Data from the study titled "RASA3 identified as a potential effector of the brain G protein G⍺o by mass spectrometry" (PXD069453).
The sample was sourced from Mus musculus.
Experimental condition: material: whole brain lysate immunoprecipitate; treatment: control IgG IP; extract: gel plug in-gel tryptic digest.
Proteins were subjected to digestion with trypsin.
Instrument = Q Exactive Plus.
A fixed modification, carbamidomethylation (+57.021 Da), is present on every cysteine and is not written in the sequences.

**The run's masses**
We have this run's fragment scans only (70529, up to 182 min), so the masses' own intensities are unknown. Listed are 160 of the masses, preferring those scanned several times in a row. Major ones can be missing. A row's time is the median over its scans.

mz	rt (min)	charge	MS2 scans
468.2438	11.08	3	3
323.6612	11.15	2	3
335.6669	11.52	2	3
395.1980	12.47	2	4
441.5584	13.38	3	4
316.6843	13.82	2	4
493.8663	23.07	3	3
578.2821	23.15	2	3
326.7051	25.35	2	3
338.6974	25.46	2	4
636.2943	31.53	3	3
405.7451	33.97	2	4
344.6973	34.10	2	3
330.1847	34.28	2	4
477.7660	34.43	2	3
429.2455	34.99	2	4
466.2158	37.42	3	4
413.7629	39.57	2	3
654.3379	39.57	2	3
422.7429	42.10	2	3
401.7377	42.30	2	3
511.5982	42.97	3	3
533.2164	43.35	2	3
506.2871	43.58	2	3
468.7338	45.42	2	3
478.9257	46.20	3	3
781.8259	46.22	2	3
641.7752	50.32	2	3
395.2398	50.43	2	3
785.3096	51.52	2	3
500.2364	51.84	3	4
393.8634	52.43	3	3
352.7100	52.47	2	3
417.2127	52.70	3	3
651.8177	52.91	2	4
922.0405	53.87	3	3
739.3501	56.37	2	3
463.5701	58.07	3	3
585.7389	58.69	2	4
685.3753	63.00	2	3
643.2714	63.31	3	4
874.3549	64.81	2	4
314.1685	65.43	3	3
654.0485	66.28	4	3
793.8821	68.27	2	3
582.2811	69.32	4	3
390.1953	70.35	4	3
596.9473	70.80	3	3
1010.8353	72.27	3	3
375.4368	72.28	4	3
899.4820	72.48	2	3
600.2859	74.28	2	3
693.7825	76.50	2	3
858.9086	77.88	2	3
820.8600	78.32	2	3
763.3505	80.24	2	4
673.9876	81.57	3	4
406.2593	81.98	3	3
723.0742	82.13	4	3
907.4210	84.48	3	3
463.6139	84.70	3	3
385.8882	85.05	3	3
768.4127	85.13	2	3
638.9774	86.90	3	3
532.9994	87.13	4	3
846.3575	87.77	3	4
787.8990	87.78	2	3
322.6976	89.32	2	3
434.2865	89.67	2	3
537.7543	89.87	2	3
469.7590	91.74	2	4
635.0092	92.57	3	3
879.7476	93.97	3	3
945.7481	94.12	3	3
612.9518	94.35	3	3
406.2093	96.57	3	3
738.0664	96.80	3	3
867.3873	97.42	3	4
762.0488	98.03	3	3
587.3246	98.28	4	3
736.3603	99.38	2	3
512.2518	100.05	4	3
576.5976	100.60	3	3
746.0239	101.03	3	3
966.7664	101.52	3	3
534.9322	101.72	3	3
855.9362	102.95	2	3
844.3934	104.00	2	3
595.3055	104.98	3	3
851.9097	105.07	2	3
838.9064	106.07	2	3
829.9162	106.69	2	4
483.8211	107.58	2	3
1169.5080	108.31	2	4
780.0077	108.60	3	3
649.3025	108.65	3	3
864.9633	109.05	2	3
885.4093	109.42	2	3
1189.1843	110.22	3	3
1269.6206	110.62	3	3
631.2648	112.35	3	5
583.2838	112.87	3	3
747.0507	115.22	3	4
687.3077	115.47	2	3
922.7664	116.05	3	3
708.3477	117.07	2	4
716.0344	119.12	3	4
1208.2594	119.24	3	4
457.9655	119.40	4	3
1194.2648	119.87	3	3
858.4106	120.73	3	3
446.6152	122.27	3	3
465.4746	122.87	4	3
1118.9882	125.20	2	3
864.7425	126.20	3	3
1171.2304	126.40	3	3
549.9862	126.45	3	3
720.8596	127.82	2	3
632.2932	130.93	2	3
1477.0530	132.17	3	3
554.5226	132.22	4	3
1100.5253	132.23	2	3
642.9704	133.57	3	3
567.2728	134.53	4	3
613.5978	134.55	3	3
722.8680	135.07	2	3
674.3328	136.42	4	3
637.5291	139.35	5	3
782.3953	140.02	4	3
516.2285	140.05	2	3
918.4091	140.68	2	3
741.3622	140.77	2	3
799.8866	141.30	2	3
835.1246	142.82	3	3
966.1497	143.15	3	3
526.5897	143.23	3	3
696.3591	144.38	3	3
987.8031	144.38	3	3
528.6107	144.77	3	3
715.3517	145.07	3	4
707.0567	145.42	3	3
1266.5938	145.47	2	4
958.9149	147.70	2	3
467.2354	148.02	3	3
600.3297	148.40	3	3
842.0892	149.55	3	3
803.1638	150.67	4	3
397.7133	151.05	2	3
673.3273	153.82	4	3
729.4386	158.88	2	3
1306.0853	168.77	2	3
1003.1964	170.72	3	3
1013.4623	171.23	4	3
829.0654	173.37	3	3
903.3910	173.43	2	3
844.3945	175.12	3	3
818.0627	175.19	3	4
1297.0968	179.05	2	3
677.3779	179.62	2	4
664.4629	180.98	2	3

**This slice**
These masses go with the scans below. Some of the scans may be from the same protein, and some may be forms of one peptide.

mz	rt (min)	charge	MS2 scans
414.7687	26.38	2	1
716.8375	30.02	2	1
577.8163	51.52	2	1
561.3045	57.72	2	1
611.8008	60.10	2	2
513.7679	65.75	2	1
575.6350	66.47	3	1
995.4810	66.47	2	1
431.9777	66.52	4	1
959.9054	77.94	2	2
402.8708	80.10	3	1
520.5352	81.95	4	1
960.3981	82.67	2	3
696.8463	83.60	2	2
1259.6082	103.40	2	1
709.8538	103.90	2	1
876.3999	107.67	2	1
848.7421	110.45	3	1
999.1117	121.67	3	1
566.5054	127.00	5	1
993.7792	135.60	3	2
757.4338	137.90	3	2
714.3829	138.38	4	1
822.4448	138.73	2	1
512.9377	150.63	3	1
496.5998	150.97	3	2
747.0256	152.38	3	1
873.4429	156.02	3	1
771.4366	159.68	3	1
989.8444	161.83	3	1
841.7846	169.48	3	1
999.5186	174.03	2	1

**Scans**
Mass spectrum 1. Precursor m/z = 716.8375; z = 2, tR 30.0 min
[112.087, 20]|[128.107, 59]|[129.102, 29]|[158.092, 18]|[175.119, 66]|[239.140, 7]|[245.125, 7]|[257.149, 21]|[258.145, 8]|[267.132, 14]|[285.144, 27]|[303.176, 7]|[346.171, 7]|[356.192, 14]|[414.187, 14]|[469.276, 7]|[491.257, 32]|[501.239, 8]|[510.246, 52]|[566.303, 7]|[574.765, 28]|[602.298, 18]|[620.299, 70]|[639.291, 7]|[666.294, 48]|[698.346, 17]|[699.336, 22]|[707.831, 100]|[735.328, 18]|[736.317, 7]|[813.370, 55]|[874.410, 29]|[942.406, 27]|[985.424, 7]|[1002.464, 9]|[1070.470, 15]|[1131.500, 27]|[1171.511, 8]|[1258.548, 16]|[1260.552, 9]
Best hit: [+42.0106]-LEEQRDEQTSR
Assignment confidence: 90%
From: Unconventional myosin-XVIIIa (Myo18a, Q9JMH9)
Assignments: 112.09 (imm R-NH3) | 128.11 (a1) | 158.09 (y1-NH3) | 175.12 (y1) | 245.13 (y2-NH3) | 257.15 (a2) | 267.13 (b2-H2O) | 285.14 (b2) | 346.17 (y3-NH3) | 414.19 (b3) | 491.26 (y4) | 501.24 (y8-H2O^2) | 510.25 (y8^2) | 574.77 (y9^2) | 602.30 (y5-H2O) | 620.30 (y5) | 639.29 (y10^2) | 698.35 (b5) | 707.83 (prec-H2O^2) | 735.33 (y6) | 813.37 (b6) | 874.41 (y7-NH3) | 942.41 (b7) | 1002.46 (y8-NH3) | 1070.47 (b8) | 1131.50 (y9-NH3) | 1171.51 (b9) | 1258.55 (b10) | 1260.55 (y10-NH3)

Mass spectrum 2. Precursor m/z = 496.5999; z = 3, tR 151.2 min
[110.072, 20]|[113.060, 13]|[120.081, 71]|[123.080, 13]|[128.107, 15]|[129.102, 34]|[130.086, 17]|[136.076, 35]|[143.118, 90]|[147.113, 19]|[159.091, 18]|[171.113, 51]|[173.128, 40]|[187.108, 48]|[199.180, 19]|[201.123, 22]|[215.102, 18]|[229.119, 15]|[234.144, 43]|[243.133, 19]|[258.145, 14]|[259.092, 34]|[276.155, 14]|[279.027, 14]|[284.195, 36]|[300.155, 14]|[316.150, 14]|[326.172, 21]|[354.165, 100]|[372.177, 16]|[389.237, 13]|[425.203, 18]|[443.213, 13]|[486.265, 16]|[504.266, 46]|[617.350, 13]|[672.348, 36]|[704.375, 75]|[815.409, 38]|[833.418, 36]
Best hit: AVEELLESLDLEK
Assignment confidence: 99%
From: Unconventional myosin-XVIIIa (Myo18a, Q9JMH9)
Assignments: 129.10 (y1-H2O) | 130.09 (y1-NH3) | 143.12 (a2) | 147.11 (y1) | 171.11 (b2) | 258.15 (y2-H2O) | 276.16 (y2) | 300.16 (b3) | 316.15 (internal-SLD) | 354.17 (internal-EEL-H2O) | 372.18 (internal-EEL) | 389.24 (y3) | 504.27 (y4) | 617.35 (y5) | 704.38 (y6) | 815.41 (y7-H2O) | 833.42 (y7)

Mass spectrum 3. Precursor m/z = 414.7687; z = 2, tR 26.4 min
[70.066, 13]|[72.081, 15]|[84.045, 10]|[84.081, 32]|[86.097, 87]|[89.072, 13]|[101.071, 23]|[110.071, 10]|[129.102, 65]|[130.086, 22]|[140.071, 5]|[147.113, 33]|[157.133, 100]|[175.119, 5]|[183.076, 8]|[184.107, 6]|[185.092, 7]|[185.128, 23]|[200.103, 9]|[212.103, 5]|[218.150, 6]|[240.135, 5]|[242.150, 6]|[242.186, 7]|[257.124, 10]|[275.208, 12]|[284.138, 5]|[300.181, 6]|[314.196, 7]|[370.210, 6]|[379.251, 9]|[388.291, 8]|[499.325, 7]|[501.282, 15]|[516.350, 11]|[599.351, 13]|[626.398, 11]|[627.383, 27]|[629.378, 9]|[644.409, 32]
Best hit: ALQQLKK
Assignment confidence: 99%
From: Unconventional myosin-XVIIIa (Myo18a, Q9JMH9)
Assignments: 84.05 (imm Q-NH3) | 84.08 (imm K-NH3) | 86.10 (imm L/I) | 101.07 (imm Q) | 129.10 (y1-H2O) | 130.09 (y1-NH3) | 147.11 (y1) | 157.13 (a2) | 185.13 (b2) | 242.15 (internal-LQ) | 242.19 (internal-LK) | 257.12 (internal-QQ) | 275.21 (y2) | 314.20 (y5-NH3^2) | 370.21 (internal-LQQ) | 379.25 (y6^2) | 388.29 (y3) | 499.33 (y4-NH3) | 516.35 (y4) | 627.38 (y5-NH3) | 644.41 (y5)

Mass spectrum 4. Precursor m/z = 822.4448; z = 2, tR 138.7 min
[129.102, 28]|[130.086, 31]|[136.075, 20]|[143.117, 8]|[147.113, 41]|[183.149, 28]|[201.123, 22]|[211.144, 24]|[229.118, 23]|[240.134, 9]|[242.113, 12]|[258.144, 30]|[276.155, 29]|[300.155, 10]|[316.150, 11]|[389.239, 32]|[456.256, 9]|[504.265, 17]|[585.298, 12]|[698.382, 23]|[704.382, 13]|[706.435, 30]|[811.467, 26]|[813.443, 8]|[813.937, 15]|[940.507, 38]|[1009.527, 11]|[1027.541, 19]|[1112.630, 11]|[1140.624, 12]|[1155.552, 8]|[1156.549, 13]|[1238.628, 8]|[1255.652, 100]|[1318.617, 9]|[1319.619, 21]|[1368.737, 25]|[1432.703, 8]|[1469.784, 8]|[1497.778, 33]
Relative to scan 2, the neutral mass is about 156.10 Da heavier. The peaks in common include that scan's y1, y2, y3, y4 and y6. Shifted by that mass: scan 2's b3 to 456.26 (b4 here).
Best hit: RAVEELLESLDLEK
Assignment confidence: 99%
From: Unconventional myosin-XVIIIa (Myo18a, Q9JMH9)
Assignments: 129.10 (y1-H2O) | 130.09 (y1-NH3) | 147.11 (y1) | 201.12 (internal-SL) | 229.12 (internal-VE) | 258.14 (y2-H2O) | 276.16 (y2) | 300.16 (internal-AVE) | 316.15 (internal-SLD) | 389.24 (y3) | 456.26 (b4) | 504.27 (y4) | 585.30 (b5) | 698.38 (b6) | 704.38 (y6) | 811.47 (b7) | 813.44 (prec-H2O^2) | 813.94 (prec-NH3^2) | 940.51 (b8) | 1009.53 (b9-H2O) | 1027.54 (b9) | 1112.63 (a10) | 1140.62 (b10) | 1238.63 (b11-NH3) | 1255.65 (b11) | 1368.74 (b12) | 1469.78 (y13-H2O) | 1497.78 (b13)

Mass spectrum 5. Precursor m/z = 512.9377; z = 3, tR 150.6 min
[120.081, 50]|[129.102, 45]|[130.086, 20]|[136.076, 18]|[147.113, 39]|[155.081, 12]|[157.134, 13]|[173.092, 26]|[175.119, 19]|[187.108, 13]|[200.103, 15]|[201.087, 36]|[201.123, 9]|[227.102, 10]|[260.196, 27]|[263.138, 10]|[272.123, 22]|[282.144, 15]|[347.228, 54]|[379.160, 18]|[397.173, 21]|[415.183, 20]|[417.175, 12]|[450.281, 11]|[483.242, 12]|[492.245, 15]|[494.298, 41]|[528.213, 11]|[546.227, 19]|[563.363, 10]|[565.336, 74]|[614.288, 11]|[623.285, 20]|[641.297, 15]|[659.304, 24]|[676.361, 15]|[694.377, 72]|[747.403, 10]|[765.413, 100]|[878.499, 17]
Best hit: [+42.0106]-EKDMLLAEAFSLK
Assignment confidence: 80%
Other possibilities: EK[+42.0106]DMLLAEAFSLK (confidence 5%)
From: Unconventional myosin-XVIIIa (Myo18a, Q9JMH9)
Assignments (best match): 120.08 (imm F) | 129.10 (y1-H2O) | 130.09 (y1-NH3) | 147.11 (y1) | 173.09 (internal-AE-CO) | 201.09 (internal-AE) | 201.12 (internal-SL) | 260.20 (y2) | 272.12 (internal-AEA) | 282.14 (b2-H2O) | 347.23 (y3) | 397.17 (b3-H2O) | 415.18 (b3) | 494.30 (y4) | 528.21 (b4-H2O) | 546.23 (b4) | 565.34 (y5) | 641.30 (b5-H2O) | 659.30 (b5) | 676.36 (y6-H2O) | 694.38 (y6) | 747.40 (y7-H2O) | 765.41 (y7) | 878.50 (y8)

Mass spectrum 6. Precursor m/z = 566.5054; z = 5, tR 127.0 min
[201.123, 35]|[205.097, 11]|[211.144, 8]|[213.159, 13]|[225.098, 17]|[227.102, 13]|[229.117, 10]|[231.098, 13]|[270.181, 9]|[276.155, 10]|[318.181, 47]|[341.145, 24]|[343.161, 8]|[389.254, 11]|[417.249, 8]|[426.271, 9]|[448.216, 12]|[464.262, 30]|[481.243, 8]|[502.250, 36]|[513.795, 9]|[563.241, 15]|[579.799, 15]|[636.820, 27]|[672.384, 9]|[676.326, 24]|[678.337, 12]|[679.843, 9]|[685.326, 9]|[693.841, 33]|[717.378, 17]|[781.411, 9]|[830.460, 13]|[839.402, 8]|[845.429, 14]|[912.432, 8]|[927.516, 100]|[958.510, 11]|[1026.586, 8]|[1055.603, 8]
Best hit: TELHLNHLAENNVFGIVPLSKPEEK
Assignment confidence: 99%
From: Unconventional myosin-XVIIIa (Myo18a, Q9JMH9)
Assignments: 201.12 (internal-LS) | 205.10 (internal-FG) | 211.14 (internal-PL) | 213.16 (internal-IV) | 227.10 (internal-PE) | 231.10 (b2) | 270.18 (internal-GIV) | 276.16 (y2) | 318.18 (internal-FGI) | 417.25 (internal-VFGI) | 426.27 (internal-PLSK) | 464.26 (y8^2) | 481.24 (b4) | 502.25 (y4) | 513.80 (y9^2) | 579.80 (b10^2) | 636.82 (b11^2) | 672.38 (y12^2) | 685.33 (b12-NH3^2) | 693.84 (b12^2) | 717.38 (y6) | 830.46 (y7) | 845.43 (b7) | 927.52 (y8) | 958.51 (b8) | 1026.59 (y9)

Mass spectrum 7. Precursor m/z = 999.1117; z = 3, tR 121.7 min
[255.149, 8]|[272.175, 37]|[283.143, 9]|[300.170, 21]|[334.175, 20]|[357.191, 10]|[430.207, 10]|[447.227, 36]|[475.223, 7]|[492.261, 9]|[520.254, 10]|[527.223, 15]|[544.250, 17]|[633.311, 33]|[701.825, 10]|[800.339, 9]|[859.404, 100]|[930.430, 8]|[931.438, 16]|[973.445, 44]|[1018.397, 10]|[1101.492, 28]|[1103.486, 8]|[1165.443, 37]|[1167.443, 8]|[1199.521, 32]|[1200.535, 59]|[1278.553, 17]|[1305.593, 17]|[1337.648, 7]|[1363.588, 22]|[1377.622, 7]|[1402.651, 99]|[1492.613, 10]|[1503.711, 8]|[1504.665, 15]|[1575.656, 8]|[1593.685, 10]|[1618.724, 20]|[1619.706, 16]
Best hit: SSQHSLCSMM[+15.9949]IVDTPGFQNPEWGGSAR
Assignment confidence: 80%
Other possibilities: SSQHSLCSM[+15.9949]MIVDTPGFQNPEWGGSAR (confidence 15%)
From: Unconventional myosin-XVIIIa (Myo18a, Q9JMH9)
Assignments (best match): 430.21 (y8^2) | 447.23 (y5) | 475.22 (internal-M[+15.9949]IVD) | 527.22 (b5) | 544.25 (internal-PGFQN) | 633.31 (y6) | 701.83 (y13^2) | 800.34 (b7) | 859.40 (y8) | 973.45 (y9) | 1018.40 (b9) | 1101.49 (y10) | 1165.44 (b10) | 1278.55 (b11) | 1305.59 (y12) | 1377.62 (b12) | 1402.65 (y13) | 1492.61 (b13) | 1503.71 (y14) | 1575.66 (b14-H2O) | 1593.69 (b14) | 1618.72 (y15)

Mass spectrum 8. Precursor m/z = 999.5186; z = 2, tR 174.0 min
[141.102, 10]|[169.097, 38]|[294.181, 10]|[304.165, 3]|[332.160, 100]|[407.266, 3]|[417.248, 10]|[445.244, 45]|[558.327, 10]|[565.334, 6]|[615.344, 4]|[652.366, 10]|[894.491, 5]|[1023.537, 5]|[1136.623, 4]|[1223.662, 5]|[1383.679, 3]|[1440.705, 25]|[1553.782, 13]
Best hit: [+26.0157]-AAYLLGCSLEELSSAIFK
Assignment confidence: 90%
From: Unconventional myosin-XVIIIa (Myo18a, Q9JMH9)
Assignments: 141.10 (a2) | 169.10 (b2) | 294.18 (y2) | 304.17 (a3) | 332.16 (b3) | 407.27 (y3) | 417.25 (a4) | 445.24 (b4) | 558.33 (b5) | 565.33 (y5) | 615.34 (b6) | 652.37 (y6) | 894.49 (y8) | 1023.54 (y9) | 1136.62 (y10) | 1223.66 (y11) | 1383.68 (y12) | 1440.71 (y13) | 1553.78 (y14)

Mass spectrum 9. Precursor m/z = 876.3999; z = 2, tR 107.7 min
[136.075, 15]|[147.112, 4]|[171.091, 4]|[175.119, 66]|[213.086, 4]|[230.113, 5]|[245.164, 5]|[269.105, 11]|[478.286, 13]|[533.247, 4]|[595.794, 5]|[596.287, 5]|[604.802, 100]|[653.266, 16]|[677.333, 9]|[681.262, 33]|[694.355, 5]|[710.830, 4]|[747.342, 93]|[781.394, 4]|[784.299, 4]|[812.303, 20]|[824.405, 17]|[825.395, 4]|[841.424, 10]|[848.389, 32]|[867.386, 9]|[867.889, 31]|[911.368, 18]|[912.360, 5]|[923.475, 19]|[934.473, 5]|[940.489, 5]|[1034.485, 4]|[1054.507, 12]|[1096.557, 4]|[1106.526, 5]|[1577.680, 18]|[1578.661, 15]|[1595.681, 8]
Best hit: [-17.0265]-QGYPDHMVFSEFRR
Assignment confidence: 99%
From: Unconventional myosin-XVIIIa (Myo18a, Q9JMH9)
Assignments: 136.08 (imm Y) | 175.12 (y1) | 213.09 (internal-PD) | 269.11 (internal-HM) | 478.29 (y3) | 595.79 (y9-H2O^2) | 596.29 (y9-NH3^2) | 604.80 (y9^2) | 653.27 (a6) | 677.33 (y5-NH3) | 681.26 (b6) | 694.36 (y5) | 710.83 (y11^2) | 812.30 (b7) | 824.41 (y6-NH3) | 841.42 (y6) | 867.39 (prec-H2O^2) | 867.89 (prec-NH3^2) | 911.37 (b8) | 923.48 (y7-NH3) | 940.49 (y7) | 1054.51 (y8-NH3) | 1577.68 (b13)

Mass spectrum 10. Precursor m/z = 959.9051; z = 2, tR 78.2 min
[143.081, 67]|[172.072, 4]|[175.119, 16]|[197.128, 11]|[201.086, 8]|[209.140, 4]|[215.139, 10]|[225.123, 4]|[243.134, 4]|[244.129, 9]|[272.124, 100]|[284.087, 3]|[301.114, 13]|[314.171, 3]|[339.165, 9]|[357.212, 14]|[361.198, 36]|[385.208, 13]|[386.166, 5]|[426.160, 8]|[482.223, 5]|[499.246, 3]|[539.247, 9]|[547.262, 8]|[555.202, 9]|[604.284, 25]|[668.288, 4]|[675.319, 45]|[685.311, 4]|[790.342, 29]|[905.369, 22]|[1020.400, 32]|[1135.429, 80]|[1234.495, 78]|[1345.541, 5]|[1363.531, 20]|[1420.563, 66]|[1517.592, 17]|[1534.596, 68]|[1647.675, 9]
Best hit: AAEINGEVDDDDAGGEWR
Assignment confidence: 99%
From: Unconventional myosin-XVIIIa (Myo18a, Q9JMH9)
Assignments: 143.08 (b2) | 172.07 (internal-NG) | 175.12 (y1) | 201.09 (internal-AE) | 215.14 (internal-EI-CO) | 225.12 (internal-EI-H2O) | 243.13 (internal-EI) | 244.13 (a3) | 272.12 (b3) | 301.11 (internal-NGE) | 314.17 (internal-AEI) | 357.21 (a4) | 361.20 (y2) | 385.21 (b4) | 482.22 (b5-NH3) | 499.25 (b5) | 539.25 (b6-NH3) | 547.26 (y4) | 604.28 (y5) | 668.29 (b7-NH3) | 675.32 (y6) | 685.31 (b7) | 790.34 (y7) | 905.37 (y8) | 1020.40 (y9) | 1135.43 (y10) | 1234.50 (y11) | 1345.54 (y12-H2O) | 1363.53 (y12) | 1420.56 (y13) | 1517.59 (y14-NH3) | 1534.60 (y14) | 1647.68 (y15)

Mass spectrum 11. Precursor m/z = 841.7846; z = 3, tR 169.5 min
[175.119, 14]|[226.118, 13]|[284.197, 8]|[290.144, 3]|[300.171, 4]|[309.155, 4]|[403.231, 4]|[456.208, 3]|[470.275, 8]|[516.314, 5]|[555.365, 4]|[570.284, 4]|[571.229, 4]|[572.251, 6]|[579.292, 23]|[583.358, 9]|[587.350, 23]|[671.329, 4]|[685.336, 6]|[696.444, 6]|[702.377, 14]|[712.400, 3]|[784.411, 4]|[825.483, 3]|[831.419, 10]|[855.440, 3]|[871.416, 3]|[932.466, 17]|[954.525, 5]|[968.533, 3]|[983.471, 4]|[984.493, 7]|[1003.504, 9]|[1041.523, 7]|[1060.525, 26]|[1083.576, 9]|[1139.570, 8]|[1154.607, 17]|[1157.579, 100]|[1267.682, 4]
Best hit: GLLWLLEEEALVPGATEDALLDR
Assignment confidence: 99%
From: Unconventional myosin-XVIIIa (Myo18a, Q9JMH9)
Assignments: 175.12 (y1) | 226.12 (internal-PGA) | 284.20 (b3) | 290.14 (y2) | 300.17 (internal-LW) | 403.23 (y3) | 456.21 (internal-PGATE) | 470.28 (b4) | 516.31 (y4) | 555.37 (a5) | 570.28 (y11-H2O^2) | 579.29 (y11^2) | 583.36 (b5) | 587.35 (y5) | 696.44 (b6) | 702.38 (y6) | 825.48 (b7) | 831.42 (y7) | 932.47 (y8) | 954.53 (b8) | 1003.50 (y9) | 1060.53 (y10) | 1083.58 (b9) | 1139.57 (y11-H2O) | 1154.61 (b10) | 1157.58 (y11) | 1267.68 (b11)

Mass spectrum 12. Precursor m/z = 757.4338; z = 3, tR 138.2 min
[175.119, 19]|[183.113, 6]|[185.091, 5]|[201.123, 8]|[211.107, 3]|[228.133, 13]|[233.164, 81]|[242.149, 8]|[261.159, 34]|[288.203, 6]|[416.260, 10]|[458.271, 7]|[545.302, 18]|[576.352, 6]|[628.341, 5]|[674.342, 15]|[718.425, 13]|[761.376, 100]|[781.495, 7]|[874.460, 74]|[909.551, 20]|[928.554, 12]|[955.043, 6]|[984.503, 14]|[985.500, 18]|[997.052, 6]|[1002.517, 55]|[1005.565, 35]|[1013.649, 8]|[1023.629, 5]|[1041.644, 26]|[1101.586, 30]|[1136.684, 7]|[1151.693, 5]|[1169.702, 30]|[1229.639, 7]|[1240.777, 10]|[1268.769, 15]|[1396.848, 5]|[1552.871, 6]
Best hit: LFTTVRPLIQVQLSEEQIR
Assignment confidence: 99%
From: Unconventional myosin-XVIIIa (Myo18a, Q9JMH9)
Assignments: 175.12 (y1) | 183.11 (internal-TV-H2O) | 201.12 (internal-TV) | 228.13 (internal-QV) | 233.16 (a2) | 242.15 (internal-IQ) | 261.16 (b2) | 288.20 (y2) | 416.26 (y3) | 458.27 (internal-TTVR) | 545.30 (y4) | 576.35 (b10-H2O^2) | 674.34 (y5) | 718.43 (b6) | 761.38 (y6) | 874.46 (y7) | 928.55 (b8) | 955.04 (y16^2) | 984.50 (y8-H2O) | 985.50 (y8-NH3) | 997.05 (y17-NH3^2) | 1002.52 (y8) | 1005.57 (y17^2) | 1013.65 (a9) | 1023.63 (b9-H2O) | 1041.64 (b9) | 1101.59 (y9) | 1151.69 (b10-H2O) | 1169.70 (b10) | 1229.64 (y10) | 1240.78 (a11) | 1268.77 (b11) | 1552.87 (y13)

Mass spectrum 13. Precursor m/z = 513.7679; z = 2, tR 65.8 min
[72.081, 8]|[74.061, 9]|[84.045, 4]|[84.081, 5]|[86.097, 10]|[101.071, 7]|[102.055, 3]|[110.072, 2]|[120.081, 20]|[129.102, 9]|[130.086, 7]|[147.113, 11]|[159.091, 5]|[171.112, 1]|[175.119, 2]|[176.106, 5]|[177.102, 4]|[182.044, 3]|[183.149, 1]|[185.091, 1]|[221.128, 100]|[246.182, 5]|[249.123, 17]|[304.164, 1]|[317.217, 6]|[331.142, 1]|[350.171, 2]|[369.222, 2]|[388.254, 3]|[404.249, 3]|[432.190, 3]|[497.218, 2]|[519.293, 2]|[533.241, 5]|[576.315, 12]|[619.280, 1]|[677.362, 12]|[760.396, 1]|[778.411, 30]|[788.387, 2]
Best hit: TFTTGMAAVK
Assignment confidence: 99%
From: Unconventional myosin-XVIIIa (Myo18a, Q9JMH9)
Assignments: 72.08 (imm V) | 74.06 (a1) | 84.08 (imm K-NH3) | 120.08 (imm F) | 129.10 (y1-H2O) | 130.09 (y1-NH3) | 147.11 (y1) | 171.11 (internal-AV) | 221.13 (a2) | 246.18 (y2) | 249.12 (b2) | 317.22 (y3) | 331.14 (internal-GMAA) | 350.17 (b3) | 388.25 (y4) | 519.29 (y5) | 576.32 (y6) | 677.36 (y7) | 760.40 (y8-H2O) | 778.41 (y8)

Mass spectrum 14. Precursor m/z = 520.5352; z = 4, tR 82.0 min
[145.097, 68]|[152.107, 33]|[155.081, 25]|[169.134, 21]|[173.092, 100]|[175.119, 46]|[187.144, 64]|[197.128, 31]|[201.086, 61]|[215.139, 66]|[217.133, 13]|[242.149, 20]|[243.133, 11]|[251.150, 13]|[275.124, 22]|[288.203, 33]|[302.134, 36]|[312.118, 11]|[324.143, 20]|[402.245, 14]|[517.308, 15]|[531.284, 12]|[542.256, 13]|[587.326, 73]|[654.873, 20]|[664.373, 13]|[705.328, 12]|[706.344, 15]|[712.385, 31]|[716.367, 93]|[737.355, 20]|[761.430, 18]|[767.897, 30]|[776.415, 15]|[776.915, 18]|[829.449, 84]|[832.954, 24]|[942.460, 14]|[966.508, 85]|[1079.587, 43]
Best hit: LTAELQDTKLHLEGQQVR
Assignment confidence: 99%
From: Unconventional myosin-XVIIIa (Myo18a, Q9JMH9)
Assignments: 145.10 (internal-TA-CO) | 155.08 (internal-TA-H2O) | 173.09 (internal-TA) | 175.12 (y1) | 187.14 (a2) | 197.13 (b2-H2O) | 201.09 (internal-AE) | 215.14 (b2) | 242.15 (internal-LQ) | 243.13 (internal-EL) | 251.15 (internal-LH) | 302.13 (internal-TAE) | 402.25 (y3) | 587.33 (y5) | 654.87 (y11^2) | 712.39 (y12^2) | 716.37 (y6) | 767.90 (y13-NH3^2) | 776.42 (y13^2) | 776.92 (y13^2 isotope) | 829.45 (y7) | 832.95 (y14^2) | 966.51 (y8) | 1079.59 (y9)

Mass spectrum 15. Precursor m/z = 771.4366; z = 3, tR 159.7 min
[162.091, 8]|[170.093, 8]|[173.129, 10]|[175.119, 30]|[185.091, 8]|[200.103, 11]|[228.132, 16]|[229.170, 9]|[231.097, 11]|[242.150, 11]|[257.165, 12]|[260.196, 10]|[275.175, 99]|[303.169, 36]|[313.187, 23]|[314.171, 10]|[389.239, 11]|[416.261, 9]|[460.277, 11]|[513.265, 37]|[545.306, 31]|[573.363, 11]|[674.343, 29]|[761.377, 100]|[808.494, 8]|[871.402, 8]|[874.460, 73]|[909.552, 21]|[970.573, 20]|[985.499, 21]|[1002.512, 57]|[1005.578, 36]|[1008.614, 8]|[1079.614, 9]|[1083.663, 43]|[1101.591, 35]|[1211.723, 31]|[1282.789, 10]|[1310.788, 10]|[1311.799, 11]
Compared with scan 12, the neutral mass is about 42.01 Da heavier. Shared peaks include scan 12's y3, y4, y5, y6, y7, y8, y9 and y17^2. Shifted by that mass: scan 12's b2 to 303.17, b8 to 970.57, b9 to 1083.66, b10 to 1211.72, b11 to 1310.79.
Best hit: [+42.0106]-LFTTVRPLIQVQLSEEQIR
Assignment confidence: 75%
From: Unconventional myosin-XVIIIa (Myo18a, Q9JMH9), if the peptide is right
Assignments: 175.12 (y1) | 242.15 (internal-IQ) | 275.18 (a2) | 303.17 (b2) | 416.26 (y3) | 545.31 (y4) | 674.34 (y5) | 761.38 (y6) | 874.46 (y7) | 970.57 (b8) | 985.50 (y8-NH3) | 1002.51 (y8) | 1005.58 (y17^2) | 1083.66 (b9) | 1101.59 (y9) | 1211.72 (b10) | 1282.79 (a11) | 1310.79 (b11) | 1311.80 (b11 isotope)

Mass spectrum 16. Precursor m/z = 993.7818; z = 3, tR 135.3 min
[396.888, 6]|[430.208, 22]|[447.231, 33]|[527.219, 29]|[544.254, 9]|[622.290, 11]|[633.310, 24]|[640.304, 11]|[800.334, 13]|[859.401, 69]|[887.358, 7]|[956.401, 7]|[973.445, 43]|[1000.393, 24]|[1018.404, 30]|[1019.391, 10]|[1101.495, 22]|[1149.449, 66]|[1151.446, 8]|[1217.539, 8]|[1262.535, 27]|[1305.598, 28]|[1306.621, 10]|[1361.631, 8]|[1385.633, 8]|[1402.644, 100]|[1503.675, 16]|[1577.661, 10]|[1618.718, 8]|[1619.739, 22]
Best hit: SSQHSLCSMMIVDTPGFQNPEWGGSAR
Assignment confidence: 99%
From: Unconventional myosin-XVIIIa (Myo18a, Q9JMH9)
Assignments: 430.21 (y8^2) | 447.23 (y5) | 527.22 (b5) | 622.29 (b6-H2O) | 633.31 (y6) | 640.30 (b6) | 800.33 (b7) | 859.40 (y8) | 887.36 (b8) | 973.45 (y9) | 1000.39 (b9-H2O) | 1018.40 (b9) | 1101.50 (y10) | 1149.45 (b10) | 1262.54 (b11) | 1305.60 (y12) | 1385.63 (y13-NH3) | 1402.64 (y13) | 1503.68 (y14) | 1577.66 (b14) | 1618.72 (y15)

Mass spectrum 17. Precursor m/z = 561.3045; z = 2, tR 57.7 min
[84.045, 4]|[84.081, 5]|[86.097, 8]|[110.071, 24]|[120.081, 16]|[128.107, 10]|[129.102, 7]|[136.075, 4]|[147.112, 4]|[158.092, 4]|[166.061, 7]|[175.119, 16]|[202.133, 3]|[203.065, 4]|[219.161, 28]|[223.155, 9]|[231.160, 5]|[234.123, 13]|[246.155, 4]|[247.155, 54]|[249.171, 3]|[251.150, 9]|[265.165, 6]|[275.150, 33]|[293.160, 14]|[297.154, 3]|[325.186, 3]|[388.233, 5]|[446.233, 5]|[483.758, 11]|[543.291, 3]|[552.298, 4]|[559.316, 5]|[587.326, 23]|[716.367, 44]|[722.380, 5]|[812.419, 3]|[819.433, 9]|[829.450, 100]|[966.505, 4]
Against scan 14, this peptide measures about 957.52 Da lighter. The peaks in common include scan 14's y1, y5, y6, y7 and y8.
Best hit: [+42.0106]-LHLEGQQVR
Assignment confidence: 85%
From: Unconventional myosin-XVIIIa (Myo18a, Q9JMH9)
Assignments: 84.05 (imm E-H2O) | 86.10 (imm L/I) | 110.07 (imm H) | 128.11 (a1) | 158.09 (y1-NH3) | 175.12 (y1) | 223.16 (internal-HL-CO) | 251.15 (internal-HL) | 265.17 (a2) | 275.15 (b2-H2O) | 293.16 (b2) | 388.23 (b3-H2O) | 483.76 (y8^2) | 552.30 (prec-H2O^2) | 587.33 (y5) | 716.37 (y6) | 812.42 (y7-NH3) | 829.45 (y7) | 966.51 (y8)

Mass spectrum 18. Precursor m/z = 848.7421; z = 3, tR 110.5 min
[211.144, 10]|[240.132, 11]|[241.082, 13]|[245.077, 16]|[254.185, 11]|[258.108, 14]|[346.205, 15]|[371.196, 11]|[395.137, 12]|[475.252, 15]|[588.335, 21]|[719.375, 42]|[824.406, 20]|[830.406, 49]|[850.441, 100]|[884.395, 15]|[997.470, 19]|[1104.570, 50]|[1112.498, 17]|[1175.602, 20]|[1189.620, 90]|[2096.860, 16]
Best hit: [+26.0157]-VKDQEEELDEQAGSIQMLEQAK
Assignment confidence: 30%
From: Unconventional myosin-XVIIIa (Myo18a, Q9JMH9), if the peptide is right
Assignments: 240.13 (b4-H2O^2) | 245.08 (internal-DE) | 254.19 (b2) | 258.11 (internal-QE) | 346.21 (y3) | 475.25 (y4) | 588.34 (y5) | 719.38 (y6) | 830.41 (y7-NH3) | 884.40 (b7) | 997.47 (b8) | 1104.57 (y10) | 1112.50 (b9) | 1175.60 (y11)

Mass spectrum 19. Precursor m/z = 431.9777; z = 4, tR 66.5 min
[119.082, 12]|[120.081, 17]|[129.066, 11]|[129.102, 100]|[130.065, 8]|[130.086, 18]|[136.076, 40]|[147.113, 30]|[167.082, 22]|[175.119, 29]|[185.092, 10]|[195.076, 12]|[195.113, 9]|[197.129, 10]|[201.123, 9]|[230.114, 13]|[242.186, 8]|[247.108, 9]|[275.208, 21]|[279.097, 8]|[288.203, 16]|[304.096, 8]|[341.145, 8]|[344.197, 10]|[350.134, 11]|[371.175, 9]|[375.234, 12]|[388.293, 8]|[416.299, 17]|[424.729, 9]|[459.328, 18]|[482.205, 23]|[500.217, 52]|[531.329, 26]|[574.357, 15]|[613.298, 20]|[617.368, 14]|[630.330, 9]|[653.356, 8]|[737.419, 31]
Best hit: EMKELQTQYDALKK
Assignment confidence: 90%
From: Unconventional myosin-XVIIIa (Myo18a, Q9JMH9)
Assignments: 129.10 (y1-H2O) | 130.09 (y1-NH3) | 136.08 (imm Y) | 147.11 (y1) | 275.21 (y2) | 350.13 (internal-YDA) | 371.18 (b3-H2O) | 388.29 (y3) | 424.73 (y7-NH3^2) | 459.33 (y4) | 500.22 (b4-H2O) | 574.36 (y5) | 613.30 (b5-H2O) | 737.42 (y6)

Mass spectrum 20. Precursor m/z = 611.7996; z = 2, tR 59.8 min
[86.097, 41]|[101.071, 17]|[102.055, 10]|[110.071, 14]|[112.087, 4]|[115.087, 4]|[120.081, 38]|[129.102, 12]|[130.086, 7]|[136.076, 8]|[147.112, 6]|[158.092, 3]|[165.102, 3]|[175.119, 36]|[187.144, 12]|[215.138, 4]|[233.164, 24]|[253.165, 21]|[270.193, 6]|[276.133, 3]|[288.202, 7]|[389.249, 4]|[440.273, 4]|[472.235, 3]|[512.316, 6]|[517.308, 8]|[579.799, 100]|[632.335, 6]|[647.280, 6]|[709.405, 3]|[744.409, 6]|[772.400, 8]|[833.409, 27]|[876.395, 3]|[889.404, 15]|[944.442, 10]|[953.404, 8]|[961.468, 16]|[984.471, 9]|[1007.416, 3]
Best hit: LRLEMEM[+15.9949]ER
Assignment confidence: 90%
Other possibilities: LRLEM[+15.9949]EMER (confidence 5%)
From: Unconventional myosin-XVIIIa (Myo18a, Q9JMH9)
Assignments (best match): 86.10 (imm L/I) | 102.06 (imm E) | 112.09 (imm R-NH3) | 158.09 (y1-NH3) | 175.12 (y1) | 253.17 (b2-NH3) | 270.19 (b2) | 512.32 (b4) | 579.80 (prec-CH4SO^2) | 647.28 (y5-CH4SO) | 744.41 (a6) | 772.40 (b6) | 889.40 (y7-CH4SO) | 953.40 (y7)

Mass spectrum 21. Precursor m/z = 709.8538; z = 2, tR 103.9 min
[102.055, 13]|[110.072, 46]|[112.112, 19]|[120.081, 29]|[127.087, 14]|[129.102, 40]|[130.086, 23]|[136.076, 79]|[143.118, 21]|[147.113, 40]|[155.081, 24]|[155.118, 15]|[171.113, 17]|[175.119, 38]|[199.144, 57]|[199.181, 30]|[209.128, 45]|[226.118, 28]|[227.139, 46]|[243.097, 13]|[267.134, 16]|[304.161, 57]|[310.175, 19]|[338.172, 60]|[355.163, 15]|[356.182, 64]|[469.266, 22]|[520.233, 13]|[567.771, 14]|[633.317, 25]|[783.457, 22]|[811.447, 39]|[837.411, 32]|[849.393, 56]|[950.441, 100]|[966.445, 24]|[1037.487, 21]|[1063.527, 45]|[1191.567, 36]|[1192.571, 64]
Best hit: [+26.0157]-ISELTSELTDER
Assignment confidence: 85%
From: Unconventional myosin-XVIIIa (Myo18a, Q9JMH9)
Assignments: 102.06 (imm E) | 112.11 (a1) | 175.12 (y1) | 199.14 (a2) | 209.13 (b2-H2O) | 227.14 (b2) | 304.16 (y2) | 338.17 (b3-H2O) | 356.18 (b3) | 469.27 (b4) | 520.23 (y4) | 633.32 (y5) | 849.39 (y7) | 950.44 (y8) | 1063.53 (y9) | 1192.57 (y10)

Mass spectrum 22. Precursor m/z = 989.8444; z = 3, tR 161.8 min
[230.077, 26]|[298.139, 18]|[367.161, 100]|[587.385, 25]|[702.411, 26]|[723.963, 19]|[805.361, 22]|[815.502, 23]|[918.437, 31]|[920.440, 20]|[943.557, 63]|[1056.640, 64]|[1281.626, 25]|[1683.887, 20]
Best hit: VSSSSELDLPPGDPCEAGLLQLDVSLLR
Assignment confidence: 90%
From: Unconventional myosin-XVIIIa (Myo18a, Q9JMH9)
Assignments: 367.16 (internal-PPGD) | 587.39 (y5) | 702.41 (y6) | 805.36 (b8) | 815.50 (y7) | 918.44 (b9) | 943.56 (y8) | 1056.64 (y9) | 1683.89 (y15)

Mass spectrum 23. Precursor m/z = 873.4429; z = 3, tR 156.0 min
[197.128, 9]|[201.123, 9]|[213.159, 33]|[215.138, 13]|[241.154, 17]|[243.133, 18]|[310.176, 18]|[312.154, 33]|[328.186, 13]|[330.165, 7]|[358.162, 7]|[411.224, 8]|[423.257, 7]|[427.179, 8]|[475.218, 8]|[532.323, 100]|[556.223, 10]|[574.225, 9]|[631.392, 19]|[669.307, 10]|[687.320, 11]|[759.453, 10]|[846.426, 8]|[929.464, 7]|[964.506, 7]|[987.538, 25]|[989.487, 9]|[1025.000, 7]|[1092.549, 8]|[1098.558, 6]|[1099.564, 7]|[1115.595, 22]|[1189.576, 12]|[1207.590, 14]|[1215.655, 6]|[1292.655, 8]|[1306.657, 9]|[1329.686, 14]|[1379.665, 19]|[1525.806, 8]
Best hit: LEDDTILEYPVDVQNNQVPFLR isolated at M+1
Assignment confidence: 90%
From: Unconventional myosin-Vb (Myo5b, P21271)
Assignments: 197.13 (internal-PV) | 215.14 (a2) | 243.13 (b2) | 312.15 (internal-PVD) | 330.17 (a3) | 358.16 (b3) | 411.22 (internal-PVDV) | 475.22 (internal-YPVD) | 532.32 (y4) | 556.22 (b5-H2O) | 574.23 (b5) | 631.39 (y5) | 669.31 (b6-H2O) | 687.32 (b6) | 759.45 (y6) | 987.54 (y8) | 1098.56 (y9-NH3) | 1099.56 (y9-NH3 isotope) | 1115.60 (y9) | 1189.58 (b10) | 1329.69 (y11) | 1525.81 (y13)

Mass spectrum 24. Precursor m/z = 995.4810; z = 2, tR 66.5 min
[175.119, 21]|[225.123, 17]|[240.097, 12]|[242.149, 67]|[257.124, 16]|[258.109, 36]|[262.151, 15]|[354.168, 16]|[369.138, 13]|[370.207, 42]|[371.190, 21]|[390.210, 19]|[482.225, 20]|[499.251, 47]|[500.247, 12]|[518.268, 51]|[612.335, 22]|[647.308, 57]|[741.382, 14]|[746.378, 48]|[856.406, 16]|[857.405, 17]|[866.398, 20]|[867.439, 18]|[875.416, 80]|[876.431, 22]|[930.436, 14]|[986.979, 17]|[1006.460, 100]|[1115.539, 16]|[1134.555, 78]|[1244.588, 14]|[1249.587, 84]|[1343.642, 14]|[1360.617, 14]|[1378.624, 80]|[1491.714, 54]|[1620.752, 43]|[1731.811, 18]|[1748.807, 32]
Best hit: LQQELEDKMEVEQQSR
Assignment confidence: 99%
From: Unconventional myosin-XVIIIa (Myo18a, Q9JMH9)
Assignments: 175.12 (y1) | 225.12 (b2-NH3) | 240.10 (internal-QE-H2O) | 242.15 (b2) | 257.12 (internal-QQ) | 258.11 (internal-QE) | 262.15 (y2) | 370.21 (b3) | 371.19 (internal-QEL) | 390.21 (y3) | 482.23 (b4-NH3) | 499.25 (b4) | 518.27 (y4) | 612.34 (b5) | 647.31 (y5) | 741.38 (b6) | 746.38 (y6) | 856.41 (b7) | 857.41 (y7-H2O) | 866.40 (y14-NH3^2) | 875.42 (y7) | 930.44 (y15-NH3^2) | 1006.46 (y8) | 1115.54 (b9) | 1134.56 (y9) | 1244.59 (b10) | 1249.59 (y10) | 1343.64 (b11) | 1360.62 (y11-H2O) | 1378.62 (y11) | 1491.71 (y12) | 1620.75 (y13) | 1748.81 (y14)

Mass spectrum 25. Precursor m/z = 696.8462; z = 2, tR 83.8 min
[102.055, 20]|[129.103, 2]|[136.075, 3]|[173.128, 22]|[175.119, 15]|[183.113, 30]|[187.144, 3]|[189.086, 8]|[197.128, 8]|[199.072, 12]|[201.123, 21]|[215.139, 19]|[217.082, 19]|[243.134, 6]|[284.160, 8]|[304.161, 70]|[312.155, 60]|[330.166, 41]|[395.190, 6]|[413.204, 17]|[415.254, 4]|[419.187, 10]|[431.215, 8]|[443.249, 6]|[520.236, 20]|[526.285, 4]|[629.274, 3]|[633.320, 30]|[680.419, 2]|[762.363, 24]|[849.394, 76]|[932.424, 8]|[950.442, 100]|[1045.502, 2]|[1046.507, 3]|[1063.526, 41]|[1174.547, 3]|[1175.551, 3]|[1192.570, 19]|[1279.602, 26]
Relative to scan 21, the neutral mass is about 26.02 Da lighter. Shared peaks include that scan's y1, y2, y4, y5, y7, y8, y9 and y10. Moved by the same mass: that scan's b2 to 201.12, b3 to 330.17, b4 to 443.25.
Best hit: ISELTSELTDER
Assignment confidence: 99%
From: Unconventional myosin-XVIIIa (Myo18a, Q9JMH9)
Assignments: 102.06 (imm E) | 173.13 (a2) | 175.12 (y1) | 183.11 (b2-H2O) | 187.14 (internal-LT-CO) | 189.09 (internal-TS) | 197.13 (internal-LT-H2O) | 199.07 (internal-SE-H2O) | 201.12 (b2) | 215.14 (internal-LT) | 217.08 (internal-SE) | 243.13 (internal-EL) | 304.16 (y2) | 312.16 (b3-H2O) | 330.17 (b3) | 415.25 (a4) | 419.19 (y3) | 431.22 (internal-SELT) | 443.25 (b4) | 520.24 (y4) | 526.29 (b5-H2O) | 633.32 (y5) | 762.36 (y6) | 849.39 (y7) | 932.42 (y8-H2O) | 950.44 (y8) | 1046.51 (y9-NH3) | 1063.53 (y9) | 1174.55 (y10-H2O) | 1175.55 (y10-NH3) | 1192.57 (y10) | 1279.60 (y11)

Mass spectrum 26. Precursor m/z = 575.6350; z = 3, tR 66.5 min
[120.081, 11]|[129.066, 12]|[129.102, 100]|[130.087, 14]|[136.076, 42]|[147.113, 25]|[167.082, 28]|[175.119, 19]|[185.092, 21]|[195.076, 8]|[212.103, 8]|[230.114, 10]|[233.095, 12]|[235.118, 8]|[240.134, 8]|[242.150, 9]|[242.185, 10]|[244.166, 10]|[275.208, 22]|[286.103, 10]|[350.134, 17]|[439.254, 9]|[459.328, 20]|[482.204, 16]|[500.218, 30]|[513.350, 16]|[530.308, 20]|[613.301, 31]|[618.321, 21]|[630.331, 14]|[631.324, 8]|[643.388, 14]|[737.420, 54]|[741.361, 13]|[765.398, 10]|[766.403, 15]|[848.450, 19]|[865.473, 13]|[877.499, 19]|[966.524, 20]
The same neutral mass as scan 19, in a different charge state and at about the same time. The peaks in common include that scan's y1, y2, y4 and y6.
Best hit: EMKELQTQYDALKK
Assignment confidence: 99%
From: Unconventional myosin-XVIIIa (Myo18a, Q9JMH9)
Assignments: 129.10 (y1-H2O) | 130.09 (y1-NH3) | 136.08 (imm Y) | 147.11 (y1) | 212.10 (internal-QT-H2O) | 230.11 (internal-QT) | 233.10 (a2) | 242.15 (internal-LQ) | 242.19 (internal-LK) | 275.21 (y2) | 350.13 (internal-YDA) | 459.33 (y4) | 500.22 (b4-H2O) | 613.30 (b5-H2O) | 737.42 (y6) | 741.36 (b6-H2O) | 848.45 (y7-NH3) | 865.47 (y7) | 966.52 (y8)

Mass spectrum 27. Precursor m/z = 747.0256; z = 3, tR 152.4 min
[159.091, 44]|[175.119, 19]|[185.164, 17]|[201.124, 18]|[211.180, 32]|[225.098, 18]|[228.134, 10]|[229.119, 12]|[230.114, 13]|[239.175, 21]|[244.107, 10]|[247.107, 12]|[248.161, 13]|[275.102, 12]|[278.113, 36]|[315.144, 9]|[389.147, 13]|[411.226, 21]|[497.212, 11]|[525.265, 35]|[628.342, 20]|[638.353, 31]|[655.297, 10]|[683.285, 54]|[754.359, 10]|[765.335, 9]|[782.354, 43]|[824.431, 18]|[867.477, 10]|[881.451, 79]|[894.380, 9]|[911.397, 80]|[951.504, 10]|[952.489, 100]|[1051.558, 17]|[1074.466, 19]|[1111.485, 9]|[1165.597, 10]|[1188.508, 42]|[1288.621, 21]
Best hit: SHGTNWVEYNVAGWLNYTK
Assignment confidence: 99%
From: Unconventional myosin-XVIIIa (Myo18a, Q9JMH9)
Assignments: 159.09 (imm W) | 201.12 (internal-VE-CO) | 225.10 (b2) | 228.13 (internal-LN) | 229.12 (internal-VE) | 244.11 (internal-GW) | 248.16 (y2) | 278.11 (internal-YN) | 315.14 (internal-AGW) | 411.23 (y3) | 497.21 (b5) | 525.27 (y4) | 638.35 (y5) | 655.30 (a6) | 683.29 (b6) | 754.36 (a7) | 765.34 (b7-NH3) | 782.35 (b7) | 824.43 (y6) | 881.45 (y7) | 894.38 (b8-NH3) | 911.40 (b8) | 952.49 (y8) | 1051.56 (y9) | 1074.47 (b9) | 1165.60 (y10) | 1188.51 (b10)

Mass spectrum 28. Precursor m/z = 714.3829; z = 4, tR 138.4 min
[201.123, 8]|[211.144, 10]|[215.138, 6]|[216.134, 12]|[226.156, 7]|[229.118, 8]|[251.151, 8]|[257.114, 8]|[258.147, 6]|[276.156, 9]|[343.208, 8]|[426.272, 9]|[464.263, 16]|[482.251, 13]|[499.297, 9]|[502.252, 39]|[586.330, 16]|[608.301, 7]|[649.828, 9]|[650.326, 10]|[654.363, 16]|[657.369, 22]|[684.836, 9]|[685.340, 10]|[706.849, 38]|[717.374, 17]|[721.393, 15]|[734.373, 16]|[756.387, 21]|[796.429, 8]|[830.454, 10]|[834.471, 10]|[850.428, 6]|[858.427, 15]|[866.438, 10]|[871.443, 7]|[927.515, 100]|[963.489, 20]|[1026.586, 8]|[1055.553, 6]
Relative to scan 6, this peptide measures about 26.01 Da heavier. The peaks in common include that scan's y2, y4, y6, y7, y8, y8^2 and y9. Moved by the same mass, divided by the ion's charge: that scan's b2 to 257.11, b7 to 871.44, b11^2 to 649.83, b12^2 to 706.85.
Best hit: [+26.0157]-TELHLNHLAENNVFGIVPLSKPEEK
Assignment confidence: 75%
From: Unconventional myosin-XVIIIa (Myo18a, Q9JMH9), if the peptide is right
Assignments: 201.12 (internal-LS) | 211.14 (internal-PL) | 216.13 (internal-SK) | 226.16 (internal-KP) | 229.12 (a2) | 251.15 (internal-LH) | 257.11 (b2) | 258.15 (y2-H2O) | 276.16 (y2) | 426.27 (internal-PLSK) | 464.26 (y8^2) | 502.25 (y4) | 649.83 (b11^2) | 650.33 (b11^2 isotope) | 706.85 (b12^2) | 717.37 (y6) | 734.37 (b6) | 756.39 (b13^2) | 830.45 (y7) | 858.43 (b15^2) | 871.44 (b7) | 927.52 (y8) | 1026.59 (y9) | 1055.55 (b9)

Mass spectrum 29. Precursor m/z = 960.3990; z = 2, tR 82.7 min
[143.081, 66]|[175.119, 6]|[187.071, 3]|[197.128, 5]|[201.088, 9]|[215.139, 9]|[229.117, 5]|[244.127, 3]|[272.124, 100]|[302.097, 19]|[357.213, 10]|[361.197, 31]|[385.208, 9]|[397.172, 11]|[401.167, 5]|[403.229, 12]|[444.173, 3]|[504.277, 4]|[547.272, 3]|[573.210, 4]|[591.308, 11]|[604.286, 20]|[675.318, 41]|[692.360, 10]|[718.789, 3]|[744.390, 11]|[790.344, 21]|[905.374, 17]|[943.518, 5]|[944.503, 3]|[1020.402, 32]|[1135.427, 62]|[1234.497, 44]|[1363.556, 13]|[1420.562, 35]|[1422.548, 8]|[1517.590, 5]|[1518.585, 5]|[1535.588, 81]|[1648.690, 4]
Compared with scan 10, this peptide measures about 0.99 Da heavier. Shared peaks include that scan's y5, y6, y7, y8, y9, y10, y11 and y13. Moved by the same mass: that scan's y14 to 1535.59.
Best hit: AAEIN[+0.9840]GEVDDDDAGGEWR
Assignment confidence: 99%
From: Unconventional myosin-XVIIIa (Myo18a, Q9JMH9)
Assignments: 143.08 (b2) | 175.12 (y1) | 187.07 (internal-GE) | 201.09 (internal-AE) | 229.12 (internal-IN[+0.9840]) | 244.13 (a3) | 272.12 (b3) | 302.10 (internal-N[+0.9840]GE) | 357.21 (a4) | 361.20 (y2) | 385.21 (b4) | 401.17 (internal-N[+0.9840]GEV) | 604.29 (y5) | 675.32 (y6) | 790.34 (y7) | 905.37 (y8) | 1020.40 (y9) | 1135.43 (y10) | 1234.50 (y11) | 1420.56 (y13) | 1517.59 (y14-H2O) | 1518.59 (y14-H2O isotope) | 1535.59 (y14)

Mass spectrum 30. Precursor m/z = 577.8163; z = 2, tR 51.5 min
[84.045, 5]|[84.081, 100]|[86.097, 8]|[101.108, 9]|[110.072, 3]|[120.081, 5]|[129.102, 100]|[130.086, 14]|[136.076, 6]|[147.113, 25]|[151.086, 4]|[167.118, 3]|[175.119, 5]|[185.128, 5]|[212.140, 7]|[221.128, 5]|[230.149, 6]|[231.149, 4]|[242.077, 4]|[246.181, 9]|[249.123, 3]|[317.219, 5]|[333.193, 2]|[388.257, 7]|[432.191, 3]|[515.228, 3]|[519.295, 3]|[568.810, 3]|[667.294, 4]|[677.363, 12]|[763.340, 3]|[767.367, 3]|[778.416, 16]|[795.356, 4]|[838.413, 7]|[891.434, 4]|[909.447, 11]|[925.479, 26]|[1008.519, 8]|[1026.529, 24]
Compared with scan 13, this peptide measures about 128.10 Da heavier. Recurring here: that scan's y1, y2, y3, y4, y5, y7 and y8.
Best hit: KTFTTGMAAVK
Assignment confidence: 99%
From: Unconventional myosin-XVIIIa (Myo18a, Q9JMH9)
Assignments: 84.08 (imm K-NH3) | 101.11 (a1) | 120.08 (imm F) | 129.10 (y1-H2O) | 130.09 (y1-NH3) | 147.11 (y1) | 212.14 (b2-H2O) | 221.13 (internal-TF-CO) | 230.15 (b2) | 246.18 (y2) | 249.12 (internal-TF) | 317.22 (y3) | 388.26 (y4) | 519.30 (y5) | 568.81 (prec-H2O^2) | 677.36 (y7) | 767.37 (b7) | 778.42 (y8) | 838.41 (b8) | 891.43 (b9-H2O) | 909.45 (b9) | 925.48 (y9) | 1008.52 (b10) | 1026.53 (y10)

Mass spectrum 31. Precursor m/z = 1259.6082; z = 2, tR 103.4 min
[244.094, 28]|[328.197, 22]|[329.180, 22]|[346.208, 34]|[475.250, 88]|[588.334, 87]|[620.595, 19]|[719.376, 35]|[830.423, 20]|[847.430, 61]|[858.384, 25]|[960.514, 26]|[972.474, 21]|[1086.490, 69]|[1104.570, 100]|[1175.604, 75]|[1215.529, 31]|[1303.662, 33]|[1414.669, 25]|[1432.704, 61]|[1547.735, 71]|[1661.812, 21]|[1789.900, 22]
Best hit: VKDQEEELDEQAGSIQMLEQAK
Assignment confidence: 99%
From: Unconventional myosin-XVIIIa (Myo18a, Q9JMH9)
Assignments: 244.09 (internal-DQ) | 328.20 (y3-H2O) | 329.18 (y3-NH3) | 346.21 (y3) | 475.25 (y4) | 588.33 (y5) | 719.38 (y6) | 847.43 (y7) | 858.38 (b7) | 960.51 (y8) | 1086.49 (b9) | 1104.57 (y10) | 1175.60 (y11) | 1215.53 (b10) | 1303.66 (y12) | 1432.70 (y13) | 1547.74 (y14)

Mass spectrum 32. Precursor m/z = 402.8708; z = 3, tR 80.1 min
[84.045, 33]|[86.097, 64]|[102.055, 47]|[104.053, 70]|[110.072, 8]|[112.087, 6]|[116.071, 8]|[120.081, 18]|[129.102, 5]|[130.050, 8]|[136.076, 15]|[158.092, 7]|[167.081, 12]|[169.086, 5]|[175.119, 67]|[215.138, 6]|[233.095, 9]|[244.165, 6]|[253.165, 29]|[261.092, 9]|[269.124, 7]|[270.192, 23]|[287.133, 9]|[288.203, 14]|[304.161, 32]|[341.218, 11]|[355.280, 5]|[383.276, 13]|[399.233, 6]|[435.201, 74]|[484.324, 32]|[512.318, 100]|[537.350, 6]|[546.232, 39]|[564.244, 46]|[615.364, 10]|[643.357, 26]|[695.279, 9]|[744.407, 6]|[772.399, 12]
Compared with scan 20, this peptide measures about 15.99 Da lighter. Shared peaks include that scan's b2, b4, b6 and y1.
Best hit: LRLEMEMER
Assignment confidence: 99%
From: Unconventional myosin-XVIIIa (Myo18a, Q9JMH9)
Assignments: 84.05 (imm E-H2O) | 86.10 (imm L/I) | 102.06 (imm E) | 104.05 (imm M) | 112.09 (imm R-NH3) | 158.09 (y1-NH3) | 175.12 (y1) | 233.10 (internal-EM-CO) | 253.17 (b2-NH3) | 261.09 (internal-EM) | 270.19 (b2) | 287.13 (y2-NH3) | 304.16 (y2) | 355.28 (a3) | 383.28 (b3) | 399.23 (internal-RLE) | 435.20 (y3) | 484.32 (a4) | 512.32 (b4) | 546.23 (y4-H2O) | 564.24 (y4) | 615.36 (a5) | 643.36 (b5) | 695.28 (y5) | 744.41 (a6) | 772.40 (b6)

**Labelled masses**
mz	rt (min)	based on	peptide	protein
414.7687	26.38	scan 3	ALQQLKK	Myo18a
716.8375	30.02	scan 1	[+42.0106]-LEEQRDEQTSR	Myo18a
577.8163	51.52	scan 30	KTFTTGMAAVK	Myo18a
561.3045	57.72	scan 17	[+42.0106]-LHLEGQQVR	Myo18a
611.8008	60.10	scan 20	LRLEMEM[+15.9949]ER (site uncertain)	Myo18a
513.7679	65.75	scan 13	TFTTGMAAVK	Myo18a
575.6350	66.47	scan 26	EMKELQTQYDALKK	Myo18a
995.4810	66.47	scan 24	LQQELEDKMEVEQQSR	Myo18a
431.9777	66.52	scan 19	EMKELQTQYDALKK	Myo18a
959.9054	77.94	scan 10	AAEINGEVDDDDAGGEWR	Myo18a
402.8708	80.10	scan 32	LRLEMEMER	Myo18a
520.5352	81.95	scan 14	LTAELQDTKLHLEGQQVR	Myo18a
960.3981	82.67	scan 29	AAEIN[+0.9840]GEVDDDDAGGEWR	Myo18a
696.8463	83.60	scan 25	ISELTSELTDER	Myo18a
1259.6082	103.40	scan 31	VKDQEEELDEQAGSIQMLEQAK	Myo18a
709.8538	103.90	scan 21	[+26.0157]-ISELTSELTDER	Myo18a
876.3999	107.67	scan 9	[-17.0265]-QGYPDHMVFSEFRR	Myo18a
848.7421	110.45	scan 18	[+26.0157]-VKDQEEELDEQAGSIQMLEQAK (only a guess)	Myo18a, if the peptide is right
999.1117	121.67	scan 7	SSQHSLCSMM[+15.9949]IVDTPGFQNPEWGGSAR (site uncertain)	Myo18a
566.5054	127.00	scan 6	TELHLNHLAENNVFGIVPLSKPEEK	Myo18a
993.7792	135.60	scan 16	SSQHSLCSMMIVDTPGFQNPEWGGSAR	Myo18a
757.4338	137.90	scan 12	LFTTVRPLIQVQLSEEQIR	Myo18a
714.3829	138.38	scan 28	[+26.0157]-TELHLNHLAENNVFGIVPLSKPEEK (uncertain)	Myo18a, if the peptide is right
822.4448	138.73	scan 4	RAVEELLESLDLEK	Myo18a
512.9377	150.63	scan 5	[+42.0106]-EKDMLLAEAFSLK (site uncertain)	Myo18a
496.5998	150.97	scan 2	AVEELLESLDLEK	Myo18a
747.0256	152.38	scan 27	SHGTNWVEYNVAGWLNYTK	Myo18a
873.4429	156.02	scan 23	LEDDTILEYPVDVQNNQVPFLR isolated at M+1	Myo5b
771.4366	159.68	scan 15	[+42.0106]-LFTTVRPLIQVQLSEEQIR (uncertain)	Myo18a, if the peptide is right
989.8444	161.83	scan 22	VSSSSELDLPPGDPCEAGLLQLDVSLLR	Myo18a
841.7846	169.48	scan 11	GLLWLLEEEALVPGATEDALLDR	Myo18a
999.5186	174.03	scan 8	[+26.0157]-AAYLLGCSLEELSSAIFK	Myo18a

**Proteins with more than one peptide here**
- Scans 1, 2, 3, 4, 5, 6, 7, 8, 9, 10, 11, 12, 13, 14, 16, 17, 19, 20, 21, 22, 24, 25, 26, 27, 29, 30, 31 and 32: 23 peptides of Unconventional myosin-XVIIIa (Myo18a, Q9JMH9). These scans cover residues 611-635, 698-715, 775-801, 874-896, 928-946, 1003-1013, 1062-1089, 1106-1119, 1143-1156, 1176-1186, 1235-1253, 1287-1298, 1321-1334, 1351-1368, 1385-1400, 1420-1426, 1431-1448, 1483-1495 and 1547-1577 of its 2050 residues. Scans 15, 18 and 28 may belong here too.